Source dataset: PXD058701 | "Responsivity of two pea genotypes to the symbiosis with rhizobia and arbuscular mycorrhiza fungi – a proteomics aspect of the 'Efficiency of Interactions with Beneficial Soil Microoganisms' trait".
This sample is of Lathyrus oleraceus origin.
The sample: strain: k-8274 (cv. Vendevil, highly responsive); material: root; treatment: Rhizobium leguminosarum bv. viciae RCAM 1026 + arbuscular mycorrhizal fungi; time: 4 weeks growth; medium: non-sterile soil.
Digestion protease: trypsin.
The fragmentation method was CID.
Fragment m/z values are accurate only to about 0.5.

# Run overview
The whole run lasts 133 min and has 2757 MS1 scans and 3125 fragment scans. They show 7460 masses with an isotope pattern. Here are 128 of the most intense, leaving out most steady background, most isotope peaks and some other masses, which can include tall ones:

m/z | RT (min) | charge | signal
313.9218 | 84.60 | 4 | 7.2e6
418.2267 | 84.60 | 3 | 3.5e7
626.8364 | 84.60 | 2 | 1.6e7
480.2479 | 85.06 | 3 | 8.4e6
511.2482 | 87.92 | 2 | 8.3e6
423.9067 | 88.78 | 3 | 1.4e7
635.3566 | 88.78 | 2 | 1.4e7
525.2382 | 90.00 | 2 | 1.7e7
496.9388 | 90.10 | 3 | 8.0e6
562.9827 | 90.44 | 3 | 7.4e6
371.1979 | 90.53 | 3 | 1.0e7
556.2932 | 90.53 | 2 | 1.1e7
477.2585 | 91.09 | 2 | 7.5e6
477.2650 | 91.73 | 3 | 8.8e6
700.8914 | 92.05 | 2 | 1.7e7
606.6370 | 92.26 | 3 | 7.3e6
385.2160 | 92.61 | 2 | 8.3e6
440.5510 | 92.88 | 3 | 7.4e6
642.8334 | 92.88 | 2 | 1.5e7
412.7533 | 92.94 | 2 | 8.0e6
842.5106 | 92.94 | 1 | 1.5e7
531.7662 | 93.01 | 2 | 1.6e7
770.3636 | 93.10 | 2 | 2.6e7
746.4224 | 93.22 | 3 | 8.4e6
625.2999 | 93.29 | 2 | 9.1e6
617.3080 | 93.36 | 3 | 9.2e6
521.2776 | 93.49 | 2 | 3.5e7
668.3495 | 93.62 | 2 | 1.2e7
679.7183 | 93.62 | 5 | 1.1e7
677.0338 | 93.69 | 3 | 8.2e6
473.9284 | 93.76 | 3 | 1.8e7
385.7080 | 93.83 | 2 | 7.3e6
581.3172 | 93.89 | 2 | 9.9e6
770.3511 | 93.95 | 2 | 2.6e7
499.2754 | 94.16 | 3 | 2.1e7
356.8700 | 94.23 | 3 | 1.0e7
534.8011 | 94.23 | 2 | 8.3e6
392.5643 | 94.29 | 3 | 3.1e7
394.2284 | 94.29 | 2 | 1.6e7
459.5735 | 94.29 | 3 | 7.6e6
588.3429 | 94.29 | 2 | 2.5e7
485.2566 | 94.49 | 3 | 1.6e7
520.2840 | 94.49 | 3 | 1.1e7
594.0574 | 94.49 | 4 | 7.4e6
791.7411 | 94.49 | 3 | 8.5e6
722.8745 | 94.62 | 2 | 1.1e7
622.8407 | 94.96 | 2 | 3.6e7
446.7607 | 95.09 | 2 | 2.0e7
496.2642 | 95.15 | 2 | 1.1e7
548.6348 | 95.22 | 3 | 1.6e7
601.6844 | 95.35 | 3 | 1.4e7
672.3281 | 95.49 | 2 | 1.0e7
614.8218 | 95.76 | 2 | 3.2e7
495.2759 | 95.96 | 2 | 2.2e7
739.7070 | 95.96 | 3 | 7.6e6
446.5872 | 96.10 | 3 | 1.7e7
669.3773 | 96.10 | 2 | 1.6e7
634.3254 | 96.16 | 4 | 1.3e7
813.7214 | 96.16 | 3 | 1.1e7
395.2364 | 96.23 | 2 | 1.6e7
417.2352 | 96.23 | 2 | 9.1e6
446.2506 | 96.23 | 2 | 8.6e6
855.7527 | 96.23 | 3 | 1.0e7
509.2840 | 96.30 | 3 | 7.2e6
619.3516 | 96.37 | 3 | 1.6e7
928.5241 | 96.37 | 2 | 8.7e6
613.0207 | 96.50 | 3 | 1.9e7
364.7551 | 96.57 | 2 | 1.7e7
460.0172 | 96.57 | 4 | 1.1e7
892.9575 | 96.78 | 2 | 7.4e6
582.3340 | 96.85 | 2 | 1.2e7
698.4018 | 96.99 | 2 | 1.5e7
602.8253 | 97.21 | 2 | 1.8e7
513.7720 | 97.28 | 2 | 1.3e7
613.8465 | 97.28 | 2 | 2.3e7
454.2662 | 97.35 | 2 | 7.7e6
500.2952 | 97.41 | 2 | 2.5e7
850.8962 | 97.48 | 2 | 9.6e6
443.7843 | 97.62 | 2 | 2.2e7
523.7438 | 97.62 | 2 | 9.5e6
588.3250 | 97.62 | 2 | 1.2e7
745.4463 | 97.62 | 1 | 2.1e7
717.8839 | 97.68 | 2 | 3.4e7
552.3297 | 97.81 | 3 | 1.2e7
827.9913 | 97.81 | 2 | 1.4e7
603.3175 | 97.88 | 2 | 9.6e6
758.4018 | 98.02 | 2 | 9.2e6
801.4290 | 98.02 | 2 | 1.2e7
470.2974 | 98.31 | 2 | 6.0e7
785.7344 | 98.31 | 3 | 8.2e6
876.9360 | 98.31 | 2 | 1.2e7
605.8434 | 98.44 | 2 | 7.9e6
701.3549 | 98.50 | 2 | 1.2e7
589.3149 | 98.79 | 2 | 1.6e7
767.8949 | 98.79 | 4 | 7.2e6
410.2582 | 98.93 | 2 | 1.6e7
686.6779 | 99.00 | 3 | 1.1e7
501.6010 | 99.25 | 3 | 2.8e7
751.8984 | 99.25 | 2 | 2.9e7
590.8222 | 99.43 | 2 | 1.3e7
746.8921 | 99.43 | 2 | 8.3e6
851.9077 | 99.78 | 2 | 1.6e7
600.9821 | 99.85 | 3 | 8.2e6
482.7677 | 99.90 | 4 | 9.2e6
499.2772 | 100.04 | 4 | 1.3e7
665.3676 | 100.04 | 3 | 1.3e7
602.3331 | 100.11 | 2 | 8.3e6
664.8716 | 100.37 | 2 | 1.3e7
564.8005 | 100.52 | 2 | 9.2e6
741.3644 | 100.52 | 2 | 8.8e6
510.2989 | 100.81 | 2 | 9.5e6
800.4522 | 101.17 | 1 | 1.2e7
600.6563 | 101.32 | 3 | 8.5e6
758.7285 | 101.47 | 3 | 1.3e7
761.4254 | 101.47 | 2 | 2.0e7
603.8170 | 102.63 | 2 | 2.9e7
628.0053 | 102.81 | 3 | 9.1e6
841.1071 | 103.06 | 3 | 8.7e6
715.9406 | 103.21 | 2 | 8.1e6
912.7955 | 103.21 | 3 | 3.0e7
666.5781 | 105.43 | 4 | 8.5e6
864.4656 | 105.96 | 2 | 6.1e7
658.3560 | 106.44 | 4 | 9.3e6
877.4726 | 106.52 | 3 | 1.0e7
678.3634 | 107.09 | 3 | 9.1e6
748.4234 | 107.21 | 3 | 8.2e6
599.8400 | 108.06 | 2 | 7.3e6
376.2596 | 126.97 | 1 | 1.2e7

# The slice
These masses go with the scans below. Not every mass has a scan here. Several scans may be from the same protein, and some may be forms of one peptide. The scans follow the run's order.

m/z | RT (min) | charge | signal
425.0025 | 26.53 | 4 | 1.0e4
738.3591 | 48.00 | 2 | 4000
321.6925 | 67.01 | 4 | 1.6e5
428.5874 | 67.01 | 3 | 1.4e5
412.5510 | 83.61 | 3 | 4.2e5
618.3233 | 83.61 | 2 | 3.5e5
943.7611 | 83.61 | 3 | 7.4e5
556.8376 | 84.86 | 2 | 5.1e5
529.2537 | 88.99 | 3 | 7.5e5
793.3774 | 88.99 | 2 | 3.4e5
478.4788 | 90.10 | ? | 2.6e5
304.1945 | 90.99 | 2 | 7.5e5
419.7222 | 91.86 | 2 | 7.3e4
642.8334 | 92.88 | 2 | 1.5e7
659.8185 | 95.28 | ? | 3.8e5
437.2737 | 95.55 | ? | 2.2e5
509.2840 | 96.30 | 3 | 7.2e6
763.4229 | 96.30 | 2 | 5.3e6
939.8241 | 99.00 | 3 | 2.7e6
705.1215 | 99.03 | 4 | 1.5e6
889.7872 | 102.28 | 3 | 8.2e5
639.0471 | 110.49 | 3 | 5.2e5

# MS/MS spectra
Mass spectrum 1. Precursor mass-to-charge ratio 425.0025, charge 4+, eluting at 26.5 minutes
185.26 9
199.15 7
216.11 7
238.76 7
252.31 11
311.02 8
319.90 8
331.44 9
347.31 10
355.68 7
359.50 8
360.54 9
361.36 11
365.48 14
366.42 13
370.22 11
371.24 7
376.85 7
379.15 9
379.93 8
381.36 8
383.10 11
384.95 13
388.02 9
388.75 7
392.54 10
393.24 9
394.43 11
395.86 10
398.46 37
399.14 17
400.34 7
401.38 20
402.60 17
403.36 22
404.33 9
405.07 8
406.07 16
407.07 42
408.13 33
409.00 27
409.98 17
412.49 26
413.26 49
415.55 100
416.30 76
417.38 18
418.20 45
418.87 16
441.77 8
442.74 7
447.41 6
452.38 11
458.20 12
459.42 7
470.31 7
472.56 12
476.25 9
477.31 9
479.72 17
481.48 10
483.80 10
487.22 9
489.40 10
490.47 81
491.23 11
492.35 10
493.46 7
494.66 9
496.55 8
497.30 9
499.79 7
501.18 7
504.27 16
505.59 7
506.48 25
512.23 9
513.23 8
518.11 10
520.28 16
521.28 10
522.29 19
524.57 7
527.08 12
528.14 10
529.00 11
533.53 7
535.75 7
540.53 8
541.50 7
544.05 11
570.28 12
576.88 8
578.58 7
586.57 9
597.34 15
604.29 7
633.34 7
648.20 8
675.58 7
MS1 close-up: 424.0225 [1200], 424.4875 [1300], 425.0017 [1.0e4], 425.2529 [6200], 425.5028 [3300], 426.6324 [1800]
Peak assignments: no assignments
Top hit: unidentified

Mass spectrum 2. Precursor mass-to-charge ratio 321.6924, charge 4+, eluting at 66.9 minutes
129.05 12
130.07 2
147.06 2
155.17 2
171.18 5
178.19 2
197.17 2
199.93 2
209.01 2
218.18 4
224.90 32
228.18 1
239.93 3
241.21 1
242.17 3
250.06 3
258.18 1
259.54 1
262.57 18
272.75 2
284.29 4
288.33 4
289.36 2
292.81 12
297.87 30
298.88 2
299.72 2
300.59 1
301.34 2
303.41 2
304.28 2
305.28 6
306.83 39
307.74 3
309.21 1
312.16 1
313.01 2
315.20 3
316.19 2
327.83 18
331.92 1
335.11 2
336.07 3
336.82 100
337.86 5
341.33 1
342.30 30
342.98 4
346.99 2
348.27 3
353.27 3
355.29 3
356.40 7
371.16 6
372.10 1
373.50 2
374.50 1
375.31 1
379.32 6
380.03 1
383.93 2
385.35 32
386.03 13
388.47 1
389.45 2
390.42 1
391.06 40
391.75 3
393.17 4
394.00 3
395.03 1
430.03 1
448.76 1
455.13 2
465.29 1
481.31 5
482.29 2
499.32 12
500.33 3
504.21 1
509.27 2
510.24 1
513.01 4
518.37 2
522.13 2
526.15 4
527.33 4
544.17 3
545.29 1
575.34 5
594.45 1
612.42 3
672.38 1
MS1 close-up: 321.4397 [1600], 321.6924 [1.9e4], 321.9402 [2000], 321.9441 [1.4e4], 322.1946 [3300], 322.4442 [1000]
Peak assignments:
- y1, 147.06
- y2, 218.18
- y5, 575.34
- y5^2+, 288.33
- y6^2+, 336.82
- y6^3+, 224.90
- y7^2+, 393.17
- y7^3+, 262.57
- y10^3+, 391.06
- b2, 242.17
- b3, 371.16
- b4, 499.32
- b5, 612.42
- b5^2+, 306.83
- y1-18, 129.05
- b4-18, 481.31
- b5-18^2+, 297.87
- b3 iso1, 372.10
- b4-18 iso1, 482.29
Top hit: IKEKLPGYHAK
Confidence in the match: high, 99%
Protein: Dehydrin (KIW84_050139, A0A9D5AE83)

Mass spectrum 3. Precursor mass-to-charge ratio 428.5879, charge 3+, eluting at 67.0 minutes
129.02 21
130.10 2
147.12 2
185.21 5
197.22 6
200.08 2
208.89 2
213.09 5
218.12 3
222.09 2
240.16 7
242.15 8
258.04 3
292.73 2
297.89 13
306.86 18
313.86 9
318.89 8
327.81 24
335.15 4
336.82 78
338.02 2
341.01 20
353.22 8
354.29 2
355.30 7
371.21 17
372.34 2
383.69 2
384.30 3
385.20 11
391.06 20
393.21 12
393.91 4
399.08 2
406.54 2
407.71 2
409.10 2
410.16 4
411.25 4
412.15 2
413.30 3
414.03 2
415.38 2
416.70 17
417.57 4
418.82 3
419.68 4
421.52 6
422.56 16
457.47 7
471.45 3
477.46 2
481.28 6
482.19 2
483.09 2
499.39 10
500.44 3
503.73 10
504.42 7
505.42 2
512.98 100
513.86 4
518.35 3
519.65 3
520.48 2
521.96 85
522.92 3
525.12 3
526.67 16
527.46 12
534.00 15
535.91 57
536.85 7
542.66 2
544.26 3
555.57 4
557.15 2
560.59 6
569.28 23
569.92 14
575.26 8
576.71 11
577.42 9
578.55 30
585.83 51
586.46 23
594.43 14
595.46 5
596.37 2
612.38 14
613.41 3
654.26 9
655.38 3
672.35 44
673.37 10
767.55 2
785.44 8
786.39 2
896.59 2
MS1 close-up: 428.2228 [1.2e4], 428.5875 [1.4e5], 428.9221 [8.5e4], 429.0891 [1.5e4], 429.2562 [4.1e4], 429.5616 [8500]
The same neutral mass as scan 2, at another charge and at about the same time. Recurring here: that scan's b5, b5^2+, y1, y2, y5, y6^2+, y7^2+ and y10^3+.
Peak assignments:
- y1, 147.12
- y2, 218.12
- y4, 518.35
- y5, 575.26
- y6, 672.35
- y6^2+, 336.82
- y7, 785.44
- y7^2+, 393.21
- y9^2+, 521.96
- y10^2+, 585.83
- y10^3+, 391.06
- b2, 242.15
- b3, 371.21
- b4, 499.39
- b5, 612.38
- b5^2+, 306.86
- b9^2+, 534.00
- b10^2+, 569.28
- y1-18, 129.02
- y9-18^2+, 512.98
- b5-18, 594.43
- b5-18^2+, 297.89
- parent-18^3+, 422.56
- b3 iso1, 372.34
- b4 iso1, 500.44
- b5-18 iso1, 595.46
- b5 iso1, 613.41
- y6 iso1, 673.37
- y7 iso1, 786.39
Top hit: IKEKLPGYHAK
Confidence in the match: high, 99%
Protein: Dehydrin (KIW84_050139, A0A9D5AE83)

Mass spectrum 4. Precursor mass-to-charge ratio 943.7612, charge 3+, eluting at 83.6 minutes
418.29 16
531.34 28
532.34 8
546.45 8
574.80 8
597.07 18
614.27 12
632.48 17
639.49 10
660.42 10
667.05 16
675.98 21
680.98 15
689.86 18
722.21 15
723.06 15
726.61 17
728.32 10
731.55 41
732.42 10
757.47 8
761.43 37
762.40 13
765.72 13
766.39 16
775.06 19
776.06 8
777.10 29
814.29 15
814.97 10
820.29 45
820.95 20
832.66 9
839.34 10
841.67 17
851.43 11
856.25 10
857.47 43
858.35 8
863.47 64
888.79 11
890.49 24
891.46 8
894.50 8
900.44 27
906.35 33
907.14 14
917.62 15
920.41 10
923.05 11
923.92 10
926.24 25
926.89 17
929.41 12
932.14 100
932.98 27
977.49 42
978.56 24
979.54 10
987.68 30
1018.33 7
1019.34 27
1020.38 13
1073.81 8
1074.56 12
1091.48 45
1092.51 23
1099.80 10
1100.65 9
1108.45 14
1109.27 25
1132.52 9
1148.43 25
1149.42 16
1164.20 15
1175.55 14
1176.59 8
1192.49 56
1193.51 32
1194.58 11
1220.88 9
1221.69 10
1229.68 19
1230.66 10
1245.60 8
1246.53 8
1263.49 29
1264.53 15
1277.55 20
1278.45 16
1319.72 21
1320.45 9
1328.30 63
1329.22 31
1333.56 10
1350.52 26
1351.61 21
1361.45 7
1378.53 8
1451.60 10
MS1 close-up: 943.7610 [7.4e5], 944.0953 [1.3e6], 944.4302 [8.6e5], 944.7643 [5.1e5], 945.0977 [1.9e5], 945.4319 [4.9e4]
Peak assignments:
- y3, 418.29
- y4, 531.34
- y5, 660.42
- y6, 761.43
- y7, 890.49
- y8, 977.49
- y9, 1091.48
- y10, 1192.49
- y11, 1263.49
- y12, 1350.52
- y12^2+, 675.98
- y13, 1451.60
- y13^2+, 726.61
- y14^2+, 777.10
- y17^2+, 987.68
- y19^2+, 1108.45
- y21^2+, 1229.68
- y21^3+, 820.29
- y22^3+, 863.47
- b5, 614.27
- b6, 728.32
- b7, 856.25
- b8, 1019.34
- b9, 1148.43
- b9^2+, 574.80
- b10, 1277.55
- b10^2+, 639.49
- b11, 1378.53
- b11^2+, 689.86
- b16^2+, 926.89
- b23^2+, 1328.30
- y10-17, 1175.55
- y11-18, 1245.60
- y11-17, 1246.53
- b7-17, 839.34
- b11-17, 1361.45
- b12-18^2+, 731.55
- y16^2+ or y23^3+, 906.35
- y4 iso1, 532.34
- y6 iso1, 762.40
- y7 iso1, 891.46
- y8 iso1, 978.56
- b8 iso1, 1020.38
- y9 iso1, 1092.51
- b9 iso1, 1149.42
- y10-17 iso1, 1176.59
- y10 iso1, 1193.51
- y11 iso1, 1264.53
- b10 iso1, 1278.45
- y12 iso1, 1351.61
Top hit: [Acetyl]-AEENQNKYEETTSATNSETEIKDR
Confidence in the match: high, 99%
Protein: Dehydrin (KIW84_050139, A0A9D5AE83)

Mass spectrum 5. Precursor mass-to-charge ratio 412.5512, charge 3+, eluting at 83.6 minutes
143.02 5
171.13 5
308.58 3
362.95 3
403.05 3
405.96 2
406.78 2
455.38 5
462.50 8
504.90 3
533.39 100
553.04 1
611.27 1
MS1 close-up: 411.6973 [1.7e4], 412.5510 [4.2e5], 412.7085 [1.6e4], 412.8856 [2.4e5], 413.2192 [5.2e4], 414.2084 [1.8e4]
Peak assignments:
- y8^2+, 455.38
- y9^2+, 504.90
- y10^2+, 533.39
- b2, 171.13
- a2, 143.02
- parent-18^3+, 406.78
Top hit: GLGVEAYGADRK
Confidence in the match: fairly high, 90%
Protein: Pyruvate dehydrogenase E1 component subunit alpha (KIW84_043797, A0A9D5AV12)

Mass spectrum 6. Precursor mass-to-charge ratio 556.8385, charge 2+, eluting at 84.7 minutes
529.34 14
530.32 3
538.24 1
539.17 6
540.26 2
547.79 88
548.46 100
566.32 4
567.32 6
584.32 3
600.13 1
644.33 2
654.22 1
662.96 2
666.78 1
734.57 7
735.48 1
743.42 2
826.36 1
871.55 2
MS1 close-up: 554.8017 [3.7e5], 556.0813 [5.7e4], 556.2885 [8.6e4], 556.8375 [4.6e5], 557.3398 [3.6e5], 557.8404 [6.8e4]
Peak assignments:
- y5, 529.34
- b5, 584.32
- b5-18, 566.32
- b5-17, 567.32
- parent-18^2+, 547.79
- y5 iso1, 530.32
Top hit: QLKVDPVVSK
Confidence in the match: fairly high, 90%
Protein: GH18 domain-containing protein (KIW84_014095, A0A9D5BMA1)

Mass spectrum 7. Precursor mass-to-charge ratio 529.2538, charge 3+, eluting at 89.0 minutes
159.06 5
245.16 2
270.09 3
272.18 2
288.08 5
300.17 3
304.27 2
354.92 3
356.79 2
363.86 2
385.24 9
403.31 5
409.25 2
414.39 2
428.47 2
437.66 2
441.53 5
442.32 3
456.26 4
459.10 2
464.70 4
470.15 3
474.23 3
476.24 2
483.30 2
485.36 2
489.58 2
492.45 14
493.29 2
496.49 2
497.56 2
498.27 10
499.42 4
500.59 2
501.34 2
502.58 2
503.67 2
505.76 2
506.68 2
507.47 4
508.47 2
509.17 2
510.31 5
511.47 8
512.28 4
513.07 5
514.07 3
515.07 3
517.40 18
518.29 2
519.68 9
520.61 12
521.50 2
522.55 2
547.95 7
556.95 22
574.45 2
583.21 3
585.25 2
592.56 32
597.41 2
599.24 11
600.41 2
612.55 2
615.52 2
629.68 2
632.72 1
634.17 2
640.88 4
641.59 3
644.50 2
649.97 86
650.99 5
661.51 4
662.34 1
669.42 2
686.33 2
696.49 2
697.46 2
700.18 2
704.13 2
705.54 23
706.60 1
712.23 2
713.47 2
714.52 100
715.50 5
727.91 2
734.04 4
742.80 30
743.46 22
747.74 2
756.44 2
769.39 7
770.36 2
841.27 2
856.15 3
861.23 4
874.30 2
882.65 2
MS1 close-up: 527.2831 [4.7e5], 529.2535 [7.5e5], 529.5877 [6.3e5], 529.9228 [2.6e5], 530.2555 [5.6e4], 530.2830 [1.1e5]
Peak assignments:
- y4, 498.27
- y5, 599.24
- y7, 769.39
- y7^2+, 385.24
- y9^2+, 492.45
- y10^2+, 556.95
- y11^2+, 592.56
- y12^2+, 649.97
- y13^2+, 714.52
- y14^2+, 742.80
- b2, 159.06
- b3, 288.08
- b5, 474.23
- y13-18^2+, 705.54
- b3-18, 270.09
- b6-18, 585.25
- y4 iso1, 499.42
- y5 iso1, 600.41
- y7 iso1, 770.36
Top hit: TGEDAETLGLTGHER
Confidence in the match: high, 99%
Protein: Aconitate hydratase (KIW84_024425, A0A9D4YK54)

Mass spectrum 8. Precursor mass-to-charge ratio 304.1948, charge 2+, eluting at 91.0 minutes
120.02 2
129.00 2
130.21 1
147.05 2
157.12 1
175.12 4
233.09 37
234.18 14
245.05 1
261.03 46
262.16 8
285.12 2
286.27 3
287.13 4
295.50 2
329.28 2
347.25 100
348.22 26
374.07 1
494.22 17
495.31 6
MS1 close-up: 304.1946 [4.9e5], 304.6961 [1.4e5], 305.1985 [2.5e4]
Peak assignments: no assignments
Top hit: no reliable match

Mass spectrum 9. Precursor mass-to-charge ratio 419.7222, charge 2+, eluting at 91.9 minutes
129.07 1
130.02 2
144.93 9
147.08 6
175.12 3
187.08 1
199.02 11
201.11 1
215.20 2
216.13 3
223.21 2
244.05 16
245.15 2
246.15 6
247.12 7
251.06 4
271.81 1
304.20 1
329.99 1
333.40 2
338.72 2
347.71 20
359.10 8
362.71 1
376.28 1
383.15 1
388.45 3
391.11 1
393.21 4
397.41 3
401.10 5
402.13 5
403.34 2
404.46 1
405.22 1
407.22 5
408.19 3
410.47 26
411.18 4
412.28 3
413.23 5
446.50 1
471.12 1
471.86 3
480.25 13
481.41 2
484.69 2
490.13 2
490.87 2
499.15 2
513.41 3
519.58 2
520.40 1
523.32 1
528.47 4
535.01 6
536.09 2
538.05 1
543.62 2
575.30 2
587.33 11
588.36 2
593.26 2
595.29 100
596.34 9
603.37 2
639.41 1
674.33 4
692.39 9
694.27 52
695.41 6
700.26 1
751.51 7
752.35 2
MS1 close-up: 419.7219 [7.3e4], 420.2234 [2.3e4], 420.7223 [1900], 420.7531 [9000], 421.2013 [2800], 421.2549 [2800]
Peak assignments:
- y1, 147.08
- y2, 246.15
- y3, 393.21
- y4, 480.25
- y5, 595.29
- y6, 694.27
- y6^2+, 347.71
- y7, 751.51
- b2, 144.93
- b3, 244.05
- b4, 359.10
- b6, 593.26
- b7, 692.39
- b6-18, 575.30
- b7-18, 674.33
- a3, 216.13
- parent-18^2+, 410.47
- y4 iso1, 481.41
- y5 iso1, 596.34
- y6 iso1, 695.41
- y7 iso1, 752.35
Top hit: SGVDSFVK
Confidence in the match: fairly high, 90%
Protein: Dienelactone hydrolase domain-containing protein (KIW84_041098, A0A9D4X7S9)

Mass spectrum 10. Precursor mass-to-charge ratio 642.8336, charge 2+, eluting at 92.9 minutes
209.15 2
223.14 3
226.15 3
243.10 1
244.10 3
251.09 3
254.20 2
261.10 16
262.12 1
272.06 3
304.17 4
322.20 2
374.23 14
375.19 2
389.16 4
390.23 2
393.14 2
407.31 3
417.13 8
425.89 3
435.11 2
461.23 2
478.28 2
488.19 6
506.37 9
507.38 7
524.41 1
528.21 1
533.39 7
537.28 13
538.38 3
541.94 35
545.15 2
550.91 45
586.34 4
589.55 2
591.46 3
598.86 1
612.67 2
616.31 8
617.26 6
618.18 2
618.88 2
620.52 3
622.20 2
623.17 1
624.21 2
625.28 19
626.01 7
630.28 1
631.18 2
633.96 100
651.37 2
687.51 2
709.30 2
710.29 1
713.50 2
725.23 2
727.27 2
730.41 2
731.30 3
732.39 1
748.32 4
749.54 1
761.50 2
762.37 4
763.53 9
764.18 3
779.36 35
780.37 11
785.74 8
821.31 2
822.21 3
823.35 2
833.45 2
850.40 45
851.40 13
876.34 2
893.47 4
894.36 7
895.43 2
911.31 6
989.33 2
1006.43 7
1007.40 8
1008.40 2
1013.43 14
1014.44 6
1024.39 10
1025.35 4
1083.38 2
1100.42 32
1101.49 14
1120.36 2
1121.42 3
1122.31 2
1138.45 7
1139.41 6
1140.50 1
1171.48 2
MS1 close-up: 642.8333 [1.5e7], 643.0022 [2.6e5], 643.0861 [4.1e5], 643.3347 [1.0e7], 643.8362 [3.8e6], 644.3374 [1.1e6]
Peak assignments:
- y2, 261.10
- y3, 374.23
- y4, 537.28
- y5, 651.37
- y6, 779.36
- y7, 850.40
- y8, 1013.43
- y9, 1100.42
- y9^2+, 550.91
- y10^2+, 586.34
- b3, 272.06
- b5, 506.37
- b7, 748.32
- b8, 911.31
- b9, 1024.39
- b10, 1138.45
- y6-17, 762.37
- y9-18^2+, 541.94
- b3-18, 254.20
- b4-18, 417.13
- b5-18, 488.19
- b6-18, 616.31
- b7-17, 731.30
- b8-18, 893.47
- b8-17, 894.36
- b9-18, 1006.43
- b9-17, 1007.40
- b10-17, 1121.42
- parent-18^2+, 633.96
- y3 iso1, 375.19
- y4 iso1, 538.38
- b7-17 iso1, 732.39
- y6 iso1, 780.37
- y7 iso1, 851.40
- b8-17 iso1, 895.43
- b9-17 iso1, 1008.40
- y8 iso1, 1014.44
- b9 iso1, 1025.35
- y9 iso1, 1101.49
- b10-17 iso1, 1122.31
- b10 iso1, 1139.41
Top hit: LASYAQNYINK
Confidence in the match: high, 99%
Protein: Proteinase B (KIW84_014330, A0A9D5BMS9)

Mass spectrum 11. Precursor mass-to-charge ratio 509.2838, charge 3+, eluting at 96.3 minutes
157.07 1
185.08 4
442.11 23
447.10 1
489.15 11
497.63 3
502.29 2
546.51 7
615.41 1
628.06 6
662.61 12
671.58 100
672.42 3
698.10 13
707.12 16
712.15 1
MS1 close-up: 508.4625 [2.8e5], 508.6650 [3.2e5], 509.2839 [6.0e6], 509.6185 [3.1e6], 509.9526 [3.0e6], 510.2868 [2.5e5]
Against scan 10, this peptide measures about 241.18 Da heavier. Shifted by that mass, divided by the ion's charge: scan 10's y2 to 502.29 (y4 here), y3 to 615.41 (y5 here), y9^2+ to 671.58 (y11^2+ here), y10^2+ to 707.12 (y12^2+ here).
Peak assignments:
- y4, 502.29
- y5, 615.41
- y9^2+, 546.51
- y10^2+, 628.06
- y11^2+, 671.58
- y12^2+, 707.12
- b2, 185.08
- y11-18^2+, 662.61
- y11-18^3+, 442.11
- y12-18^2+, 698.10
- b5-17, 489.15
Top hit: LASYAQNYINKLK
Confidence in the match: high, 99%
Protein: Proteinase B (KIW84_014330, A0A9D5BMS9)

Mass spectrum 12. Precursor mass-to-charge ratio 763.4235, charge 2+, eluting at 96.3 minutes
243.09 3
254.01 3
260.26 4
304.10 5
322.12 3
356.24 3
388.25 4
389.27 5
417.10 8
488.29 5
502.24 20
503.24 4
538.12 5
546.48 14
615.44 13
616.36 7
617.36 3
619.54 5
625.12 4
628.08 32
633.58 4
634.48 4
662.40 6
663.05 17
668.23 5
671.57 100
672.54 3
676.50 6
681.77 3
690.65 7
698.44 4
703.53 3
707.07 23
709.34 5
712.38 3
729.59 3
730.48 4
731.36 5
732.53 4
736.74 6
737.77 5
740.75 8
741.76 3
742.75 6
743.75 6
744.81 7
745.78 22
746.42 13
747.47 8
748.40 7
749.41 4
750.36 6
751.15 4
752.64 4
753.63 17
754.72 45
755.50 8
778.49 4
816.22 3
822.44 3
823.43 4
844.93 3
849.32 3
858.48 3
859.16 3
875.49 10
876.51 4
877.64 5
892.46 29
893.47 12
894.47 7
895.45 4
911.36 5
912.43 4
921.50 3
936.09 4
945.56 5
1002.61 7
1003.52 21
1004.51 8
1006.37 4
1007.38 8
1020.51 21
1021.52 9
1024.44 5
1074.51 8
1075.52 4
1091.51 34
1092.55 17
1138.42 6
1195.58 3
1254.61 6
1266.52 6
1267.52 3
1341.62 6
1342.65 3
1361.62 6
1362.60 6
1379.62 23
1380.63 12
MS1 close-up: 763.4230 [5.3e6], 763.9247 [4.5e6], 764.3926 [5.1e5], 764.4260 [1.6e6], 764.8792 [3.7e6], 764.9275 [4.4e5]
The same neutral mass as scan 11, at another charge and at about the same time. Recurring here: that scan's y4, y5, y9^2+, y10^2+, y11^2+ and y12^2+.
Peak assignments:
- y2, 260.26
- y3, 388.25
- y4, 502.24
- y5, 615.44
- y6, 778.49
- y7, 892.46
- y8, 1020.51
- y9, 1091.51
- y9^2+, 546.48
- y10, 1254.61
- y10^2+, 628.08
- y11, 1341.62
- y11^2+, 671.57
- y12^2+, 707.07
- b8, 911.36
- b9, 1024.44
- b10, 1138.42
- b11, 1266.52
- b12, 1379.62
- y2-17, 243.09
- y7-17, 875.49
- y8-17, 1003.52
- y9-17, 1074.51
- b3-18, 254.01
- b4-18, 417.10
- b7-17, 731.36
- b9-18, 1006.37
- b9-17, 1007.38
- b12-18, 1361.62
- b12-17, 1362.60
- parent-18^2+, 754.72
- y4 iso1, 503.24
- y7-17 iso1, 876.51
- y7 iso1, 893.47
- y8-17 iso1, 1004.51
- y8 iso1, 1021.52
- y9-17 iso1, 1075.52
- y9 iso1, 1092.55
- b11 iso1, 1267.52
- y11 iso1, 1342.65
- b12 iso1, 1380.63
Top hit: LASYAQNYINKLK
Confidence in the match: high, 99%
Protein: Proteinase B (KIW84_014330, A0A9D5BMS9)

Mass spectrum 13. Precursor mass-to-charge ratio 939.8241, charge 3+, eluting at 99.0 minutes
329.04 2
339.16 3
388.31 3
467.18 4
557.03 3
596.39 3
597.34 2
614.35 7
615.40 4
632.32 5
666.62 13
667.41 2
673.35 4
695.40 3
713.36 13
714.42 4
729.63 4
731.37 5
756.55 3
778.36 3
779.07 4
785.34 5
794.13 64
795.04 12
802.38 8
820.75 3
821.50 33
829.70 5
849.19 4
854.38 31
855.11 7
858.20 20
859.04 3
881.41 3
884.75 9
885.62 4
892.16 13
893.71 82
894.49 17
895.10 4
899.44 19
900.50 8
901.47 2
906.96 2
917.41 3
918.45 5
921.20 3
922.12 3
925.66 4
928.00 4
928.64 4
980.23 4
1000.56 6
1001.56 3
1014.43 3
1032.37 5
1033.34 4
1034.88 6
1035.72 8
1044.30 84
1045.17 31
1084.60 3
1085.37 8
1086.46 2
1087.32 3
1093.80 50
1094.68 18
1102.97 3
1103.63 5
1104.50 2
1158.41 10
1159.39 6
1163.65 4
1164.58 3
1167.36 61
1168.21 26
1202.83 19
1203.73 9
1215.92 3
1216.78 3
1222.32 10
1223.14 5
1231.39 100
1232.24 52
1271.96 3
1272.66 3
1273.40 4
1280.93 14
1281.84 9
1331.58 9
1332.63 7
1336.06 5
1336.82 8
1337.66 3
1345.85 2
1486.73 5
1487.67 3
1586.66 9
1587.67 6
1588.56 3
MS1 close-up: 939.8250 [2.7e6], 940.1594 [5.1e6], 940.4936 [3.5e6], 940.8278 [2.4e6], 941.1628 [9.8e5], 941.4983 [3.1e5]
Peak assignments:
- y5, 673.35
- y6, 802.38
- y7, 899.44
- y8, 1000.56
- y11, 1331.58
- y11^2+, 666.62
- y14, 1586.66
- y14^2+, 794.13
- y15^2+, 858.20
- y16^2+, 893.71
- y18^2+, 1044.30
- y19^2+, 1093.80
- y20^2+, 1167.36
- y21^2+, 1202.83
- y22^3+, 821.50
- y23^2+, 1280.93
- y23^3+, 854.38
- b7, 632.32
- b8, 731.37
- b9, 917.41
- b10, 1032.37
- b11, 1103.63
- b15, 1486.73
- b25^2+, 1336.06
- y7-18, 881.41
- b4-18, 339.16
- b6-18, 467.18
- b8-18, 713.36
- b10-18, 1014.43
- y16-18^2+ or y16-17^2+, 884.75
- y20-18^2+ or y20-17^2+, 1158.41
- y22-18^2+ or y22-17^2+, 1222.32
- b12 or y22^2+, 1231.39
- b8-18 iso1, 714.42
- y7 iso1, 900.50
- y8 iso1, 1001.56
- b10 iso1, 1033.34
- b11 iso1, 1104.50
- y11 iso1, 1332.63
- b15 iso1, 1487.67
- y14 iso1, 1587.67
Top hit: GSLVGAFVWDAKPSAPAYTPEREIQK
Confidence in the match: high, 99%
Protein: GH18 domain-containing protein (KIW84_014095, A0A9D5BMA1)

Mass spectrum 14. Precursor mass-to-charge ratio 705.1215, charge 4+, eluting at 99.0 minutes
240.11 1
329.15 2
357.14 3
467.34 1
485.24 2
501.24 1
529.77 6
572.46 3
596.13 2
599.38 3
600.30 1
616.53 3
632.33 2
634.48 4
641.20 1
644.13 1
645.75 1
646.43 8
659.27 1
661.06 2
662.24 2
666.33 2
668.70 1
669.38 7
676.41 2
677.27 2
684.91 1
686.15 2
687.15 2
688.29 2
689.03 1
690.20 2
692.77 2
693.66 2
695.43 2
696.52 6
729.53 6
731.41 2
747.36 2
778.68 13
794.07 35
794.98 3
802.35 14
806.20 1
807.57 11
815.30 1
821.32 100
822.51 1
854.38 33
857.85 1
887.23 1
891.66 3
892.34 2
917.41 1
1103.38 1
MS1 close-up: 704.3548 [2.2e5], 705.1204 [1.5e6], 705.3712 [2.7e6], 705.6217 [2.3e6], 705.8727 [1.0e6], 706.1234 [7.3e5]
The same neutral mass as scan 13, in a different charge state and at about the same time. Recurring here: scan 13's y6, y14^2+, y22^3+ and y23^3+.
Peak assignments:
- y6, 802.35
- y14^2+, 794.07
- y14^3+, 529.77
- y15^3+, 572.46
- y17^3+, 634.48
- y18^3+, 696.52
- y19^3+, 729.53
- y20^3+, 778.68
- y22^3+, 821.32
- y23^3+, 854.38
- b4, 357.14
- b6, 485.24
- b12^2+, 616.53
Top hit: GSLVGAFVWDAKPSAPAYTPEREIQK
Confidence in the match: high, 99%
Protein: GH18 domain-containing protein (KIW84_014095, A0A9D5BMA1)

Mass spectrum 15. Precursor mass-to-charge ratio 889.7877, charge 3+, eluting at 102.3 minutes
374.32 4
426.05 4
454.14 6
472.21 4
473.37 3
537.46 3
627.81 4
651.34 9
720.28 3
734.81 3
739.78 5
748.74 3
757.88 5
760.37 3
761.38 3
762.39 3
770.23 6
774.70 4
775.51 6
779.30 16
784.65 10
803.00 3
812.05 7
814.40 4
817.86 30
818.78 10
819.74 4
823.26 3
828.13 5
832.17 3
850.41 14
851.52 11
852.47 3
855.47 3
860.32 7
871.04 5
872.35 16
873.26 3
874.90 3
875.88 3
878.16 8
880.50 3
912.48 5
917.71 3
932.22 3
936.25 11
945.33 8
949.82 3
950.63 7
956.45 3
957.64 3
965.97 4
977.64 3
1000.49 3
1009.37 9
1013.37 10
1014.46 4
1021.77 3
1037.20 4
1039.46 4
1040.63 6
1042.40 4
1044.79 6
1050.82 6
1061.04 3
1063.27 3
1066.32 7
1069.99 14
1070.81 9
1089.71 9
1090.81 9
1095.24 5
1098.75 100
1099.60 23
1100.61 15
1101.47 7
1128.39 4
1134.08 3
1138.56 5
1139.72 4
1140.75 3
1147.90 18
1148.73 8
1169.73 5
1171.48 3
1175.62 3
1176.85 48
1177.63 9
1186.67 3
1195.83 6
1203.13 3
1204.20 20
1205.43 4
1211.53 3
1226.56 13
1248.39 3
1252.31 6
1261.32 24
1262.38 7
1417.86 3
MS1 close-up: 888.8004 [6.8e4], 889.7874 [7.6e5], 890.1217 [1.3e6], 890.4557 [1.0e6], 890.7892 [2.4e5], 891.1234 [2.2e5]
Against scan 10, this peptide measures about 1382.69 Da heavier. Recurring here: scan 10's y3, y5, y6, y7 and y8.
Peak assignments:
- y3, 374.32
- y5, 651.34
- y6, 779.30
- y7, 850.41
- y8, 1013.37
- y10, 1171.48
- y18^2+, 1069.99
- y19^2+, 1098.75
- y21^2+, 1176.85
- y22^2+, 1226.56
- y22^3+, 817.86
- b5, 472.21
- b10, 1039.46
- b15^2+, 784.65
- b19^2+, 1009.37
- b22^2+, 1204.20
- b23^2+, 1261.32
- y19-18^2+, 1089.71
- b21^2+ or y20^2+, 1147.90
- y8 iso1, 1014.46
Top hit: SEVGVGPINWDTKLASYAQNYINK
Confidence in the match: high, 99%
Protein: Proteinase B (KIW84_014330, A0A9D5BMS9)

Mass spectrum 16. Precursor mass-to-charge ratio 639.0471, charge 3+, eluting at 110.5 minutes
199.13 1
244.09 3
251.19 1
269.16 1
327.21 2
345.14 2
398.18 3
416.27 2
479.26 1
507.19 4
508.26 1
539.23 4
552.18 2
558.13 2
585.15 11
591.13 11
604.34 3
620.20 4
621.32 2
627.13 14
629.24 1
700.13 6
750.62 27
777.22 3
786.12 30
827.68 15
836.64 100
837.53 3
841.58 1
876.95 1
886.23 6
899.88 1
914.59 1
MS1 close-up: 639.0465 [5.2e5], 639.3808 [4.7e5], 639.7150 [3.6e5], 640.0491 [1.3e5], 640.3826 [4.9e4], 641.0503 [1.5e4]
Peak assignments:
- y12^2+, 700.13
- y14^2+, 786.12
- y15^2+, 836.64
- y16^2+, 886.23
- y16^3+, 591.13
- b3, 244.09
- b4, 345.14
- y15-18^2+, 827.68
- y13^2+ or b15^2+, 750.62
Top hit: SGVTATDLVLTVTQILRK
Confidence in the match: fairly high, 90%
Protein: Aconitate hydratase (KIW84_024425, A0A9D4YK54)

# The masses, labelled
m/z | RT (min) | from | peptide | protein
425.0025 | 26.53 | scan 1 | no label | -
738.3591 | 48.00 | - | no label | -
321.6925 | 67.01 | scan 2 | IKEKLPGYHAK | Dehydrin (A0A9D5AE83)
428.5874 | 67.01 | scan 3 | IKEKLPGYHAK | Dehydrin (A0A9D5AE83)
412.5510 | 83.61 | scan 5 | GLGVEAYGADRK | Pyruvate dehydrogenase E1 component subunit alpha (A0A9D5AV12)
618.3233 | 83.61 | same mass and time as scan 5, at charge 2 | GLGVEAYGADRK | Pyruvate dehydrogenase E1 component subunit alpha (A0A9D5AV12)
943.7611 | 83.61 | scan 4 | [Acetyl]-AEENQNKYEETTSATNSETEIKDR | Dehydrin (A0A9D5AE83)
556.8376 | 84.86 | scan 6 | QLKVDPVVSK | GH18 domain-containing protein (A0A9D5BMA1)
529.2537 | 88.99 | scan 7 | TGEDAETLGLTGHER | Aconitate hydratase (A0A9D4YK54)
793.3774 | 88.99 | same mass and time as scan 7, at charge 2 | TGEDAETLGLTGHER | Aconitate hydratase (A0A9D4YK54)
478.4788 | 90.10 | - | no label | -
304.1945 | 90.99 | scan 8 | no label | -
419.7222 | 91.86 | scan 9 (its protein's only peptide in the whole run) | SGVDSFVK | Dienelactone hydrolase domain-containing protein (A0A9D4X7S9) (rests on one peptide)
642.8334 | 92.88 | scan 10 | LASYAQNYINK | Proteinase B (A0A9D5BMS9)
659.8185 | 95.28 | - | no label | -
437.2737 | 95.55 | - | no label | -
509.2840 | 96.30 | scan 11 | LASYAQNYINKLK | Proteinase B (A0A9D5BMS9)
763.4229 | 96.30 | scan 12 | LASYAQNYINKLK | Proteinase B (A0A9D5BMS9)
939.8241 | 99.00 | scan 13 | GSLVGAFVWDAKPSAPAYTPEREIQK | GH18 domain-containing protein (A0A9D5BMA1)
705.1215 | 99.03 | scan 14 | GSLVGAFVWDAKPSAPAYTPEREIQK | GH18 domain-containing protein (A0A9D5BMA1)
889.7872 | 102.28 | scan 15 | SEVGVGPINWDTKLASYAQNYINK | Proteinase B (A0A9D5BMS9)
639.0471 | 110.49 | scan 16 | SGVTATDLVLTVTQILRK | Aconitate hydratase (A0A9D4YK54)

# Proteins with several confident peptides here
- Scans 2, 3 and 4: 2 peptides of Dehydrin (KIW84_050139, A0A9D5AE83). These scans cover residues 2-25 and 188-198 of its 216 residues.
- Scans 6, 13 and 14: 2 peptides of GH18 domain-containing protein (KIW84_014095, A0A9D5BMA1). These scans cover residues 158-167 and 257-282 of its 287 residues.
- Scans 7 and 16: 2 peptides of Aconitate hydratase (KIW84_024425, A0A9D4YK54). These scans cover residues 258-275 and 826-840 of its 901 residues.
- Scans 10, 11, 12 and 15: 3 peptides of Proteinase B (KIW84_014330, A0A9D5BMS9). These scans cover residues 75-100 of its 213 residues.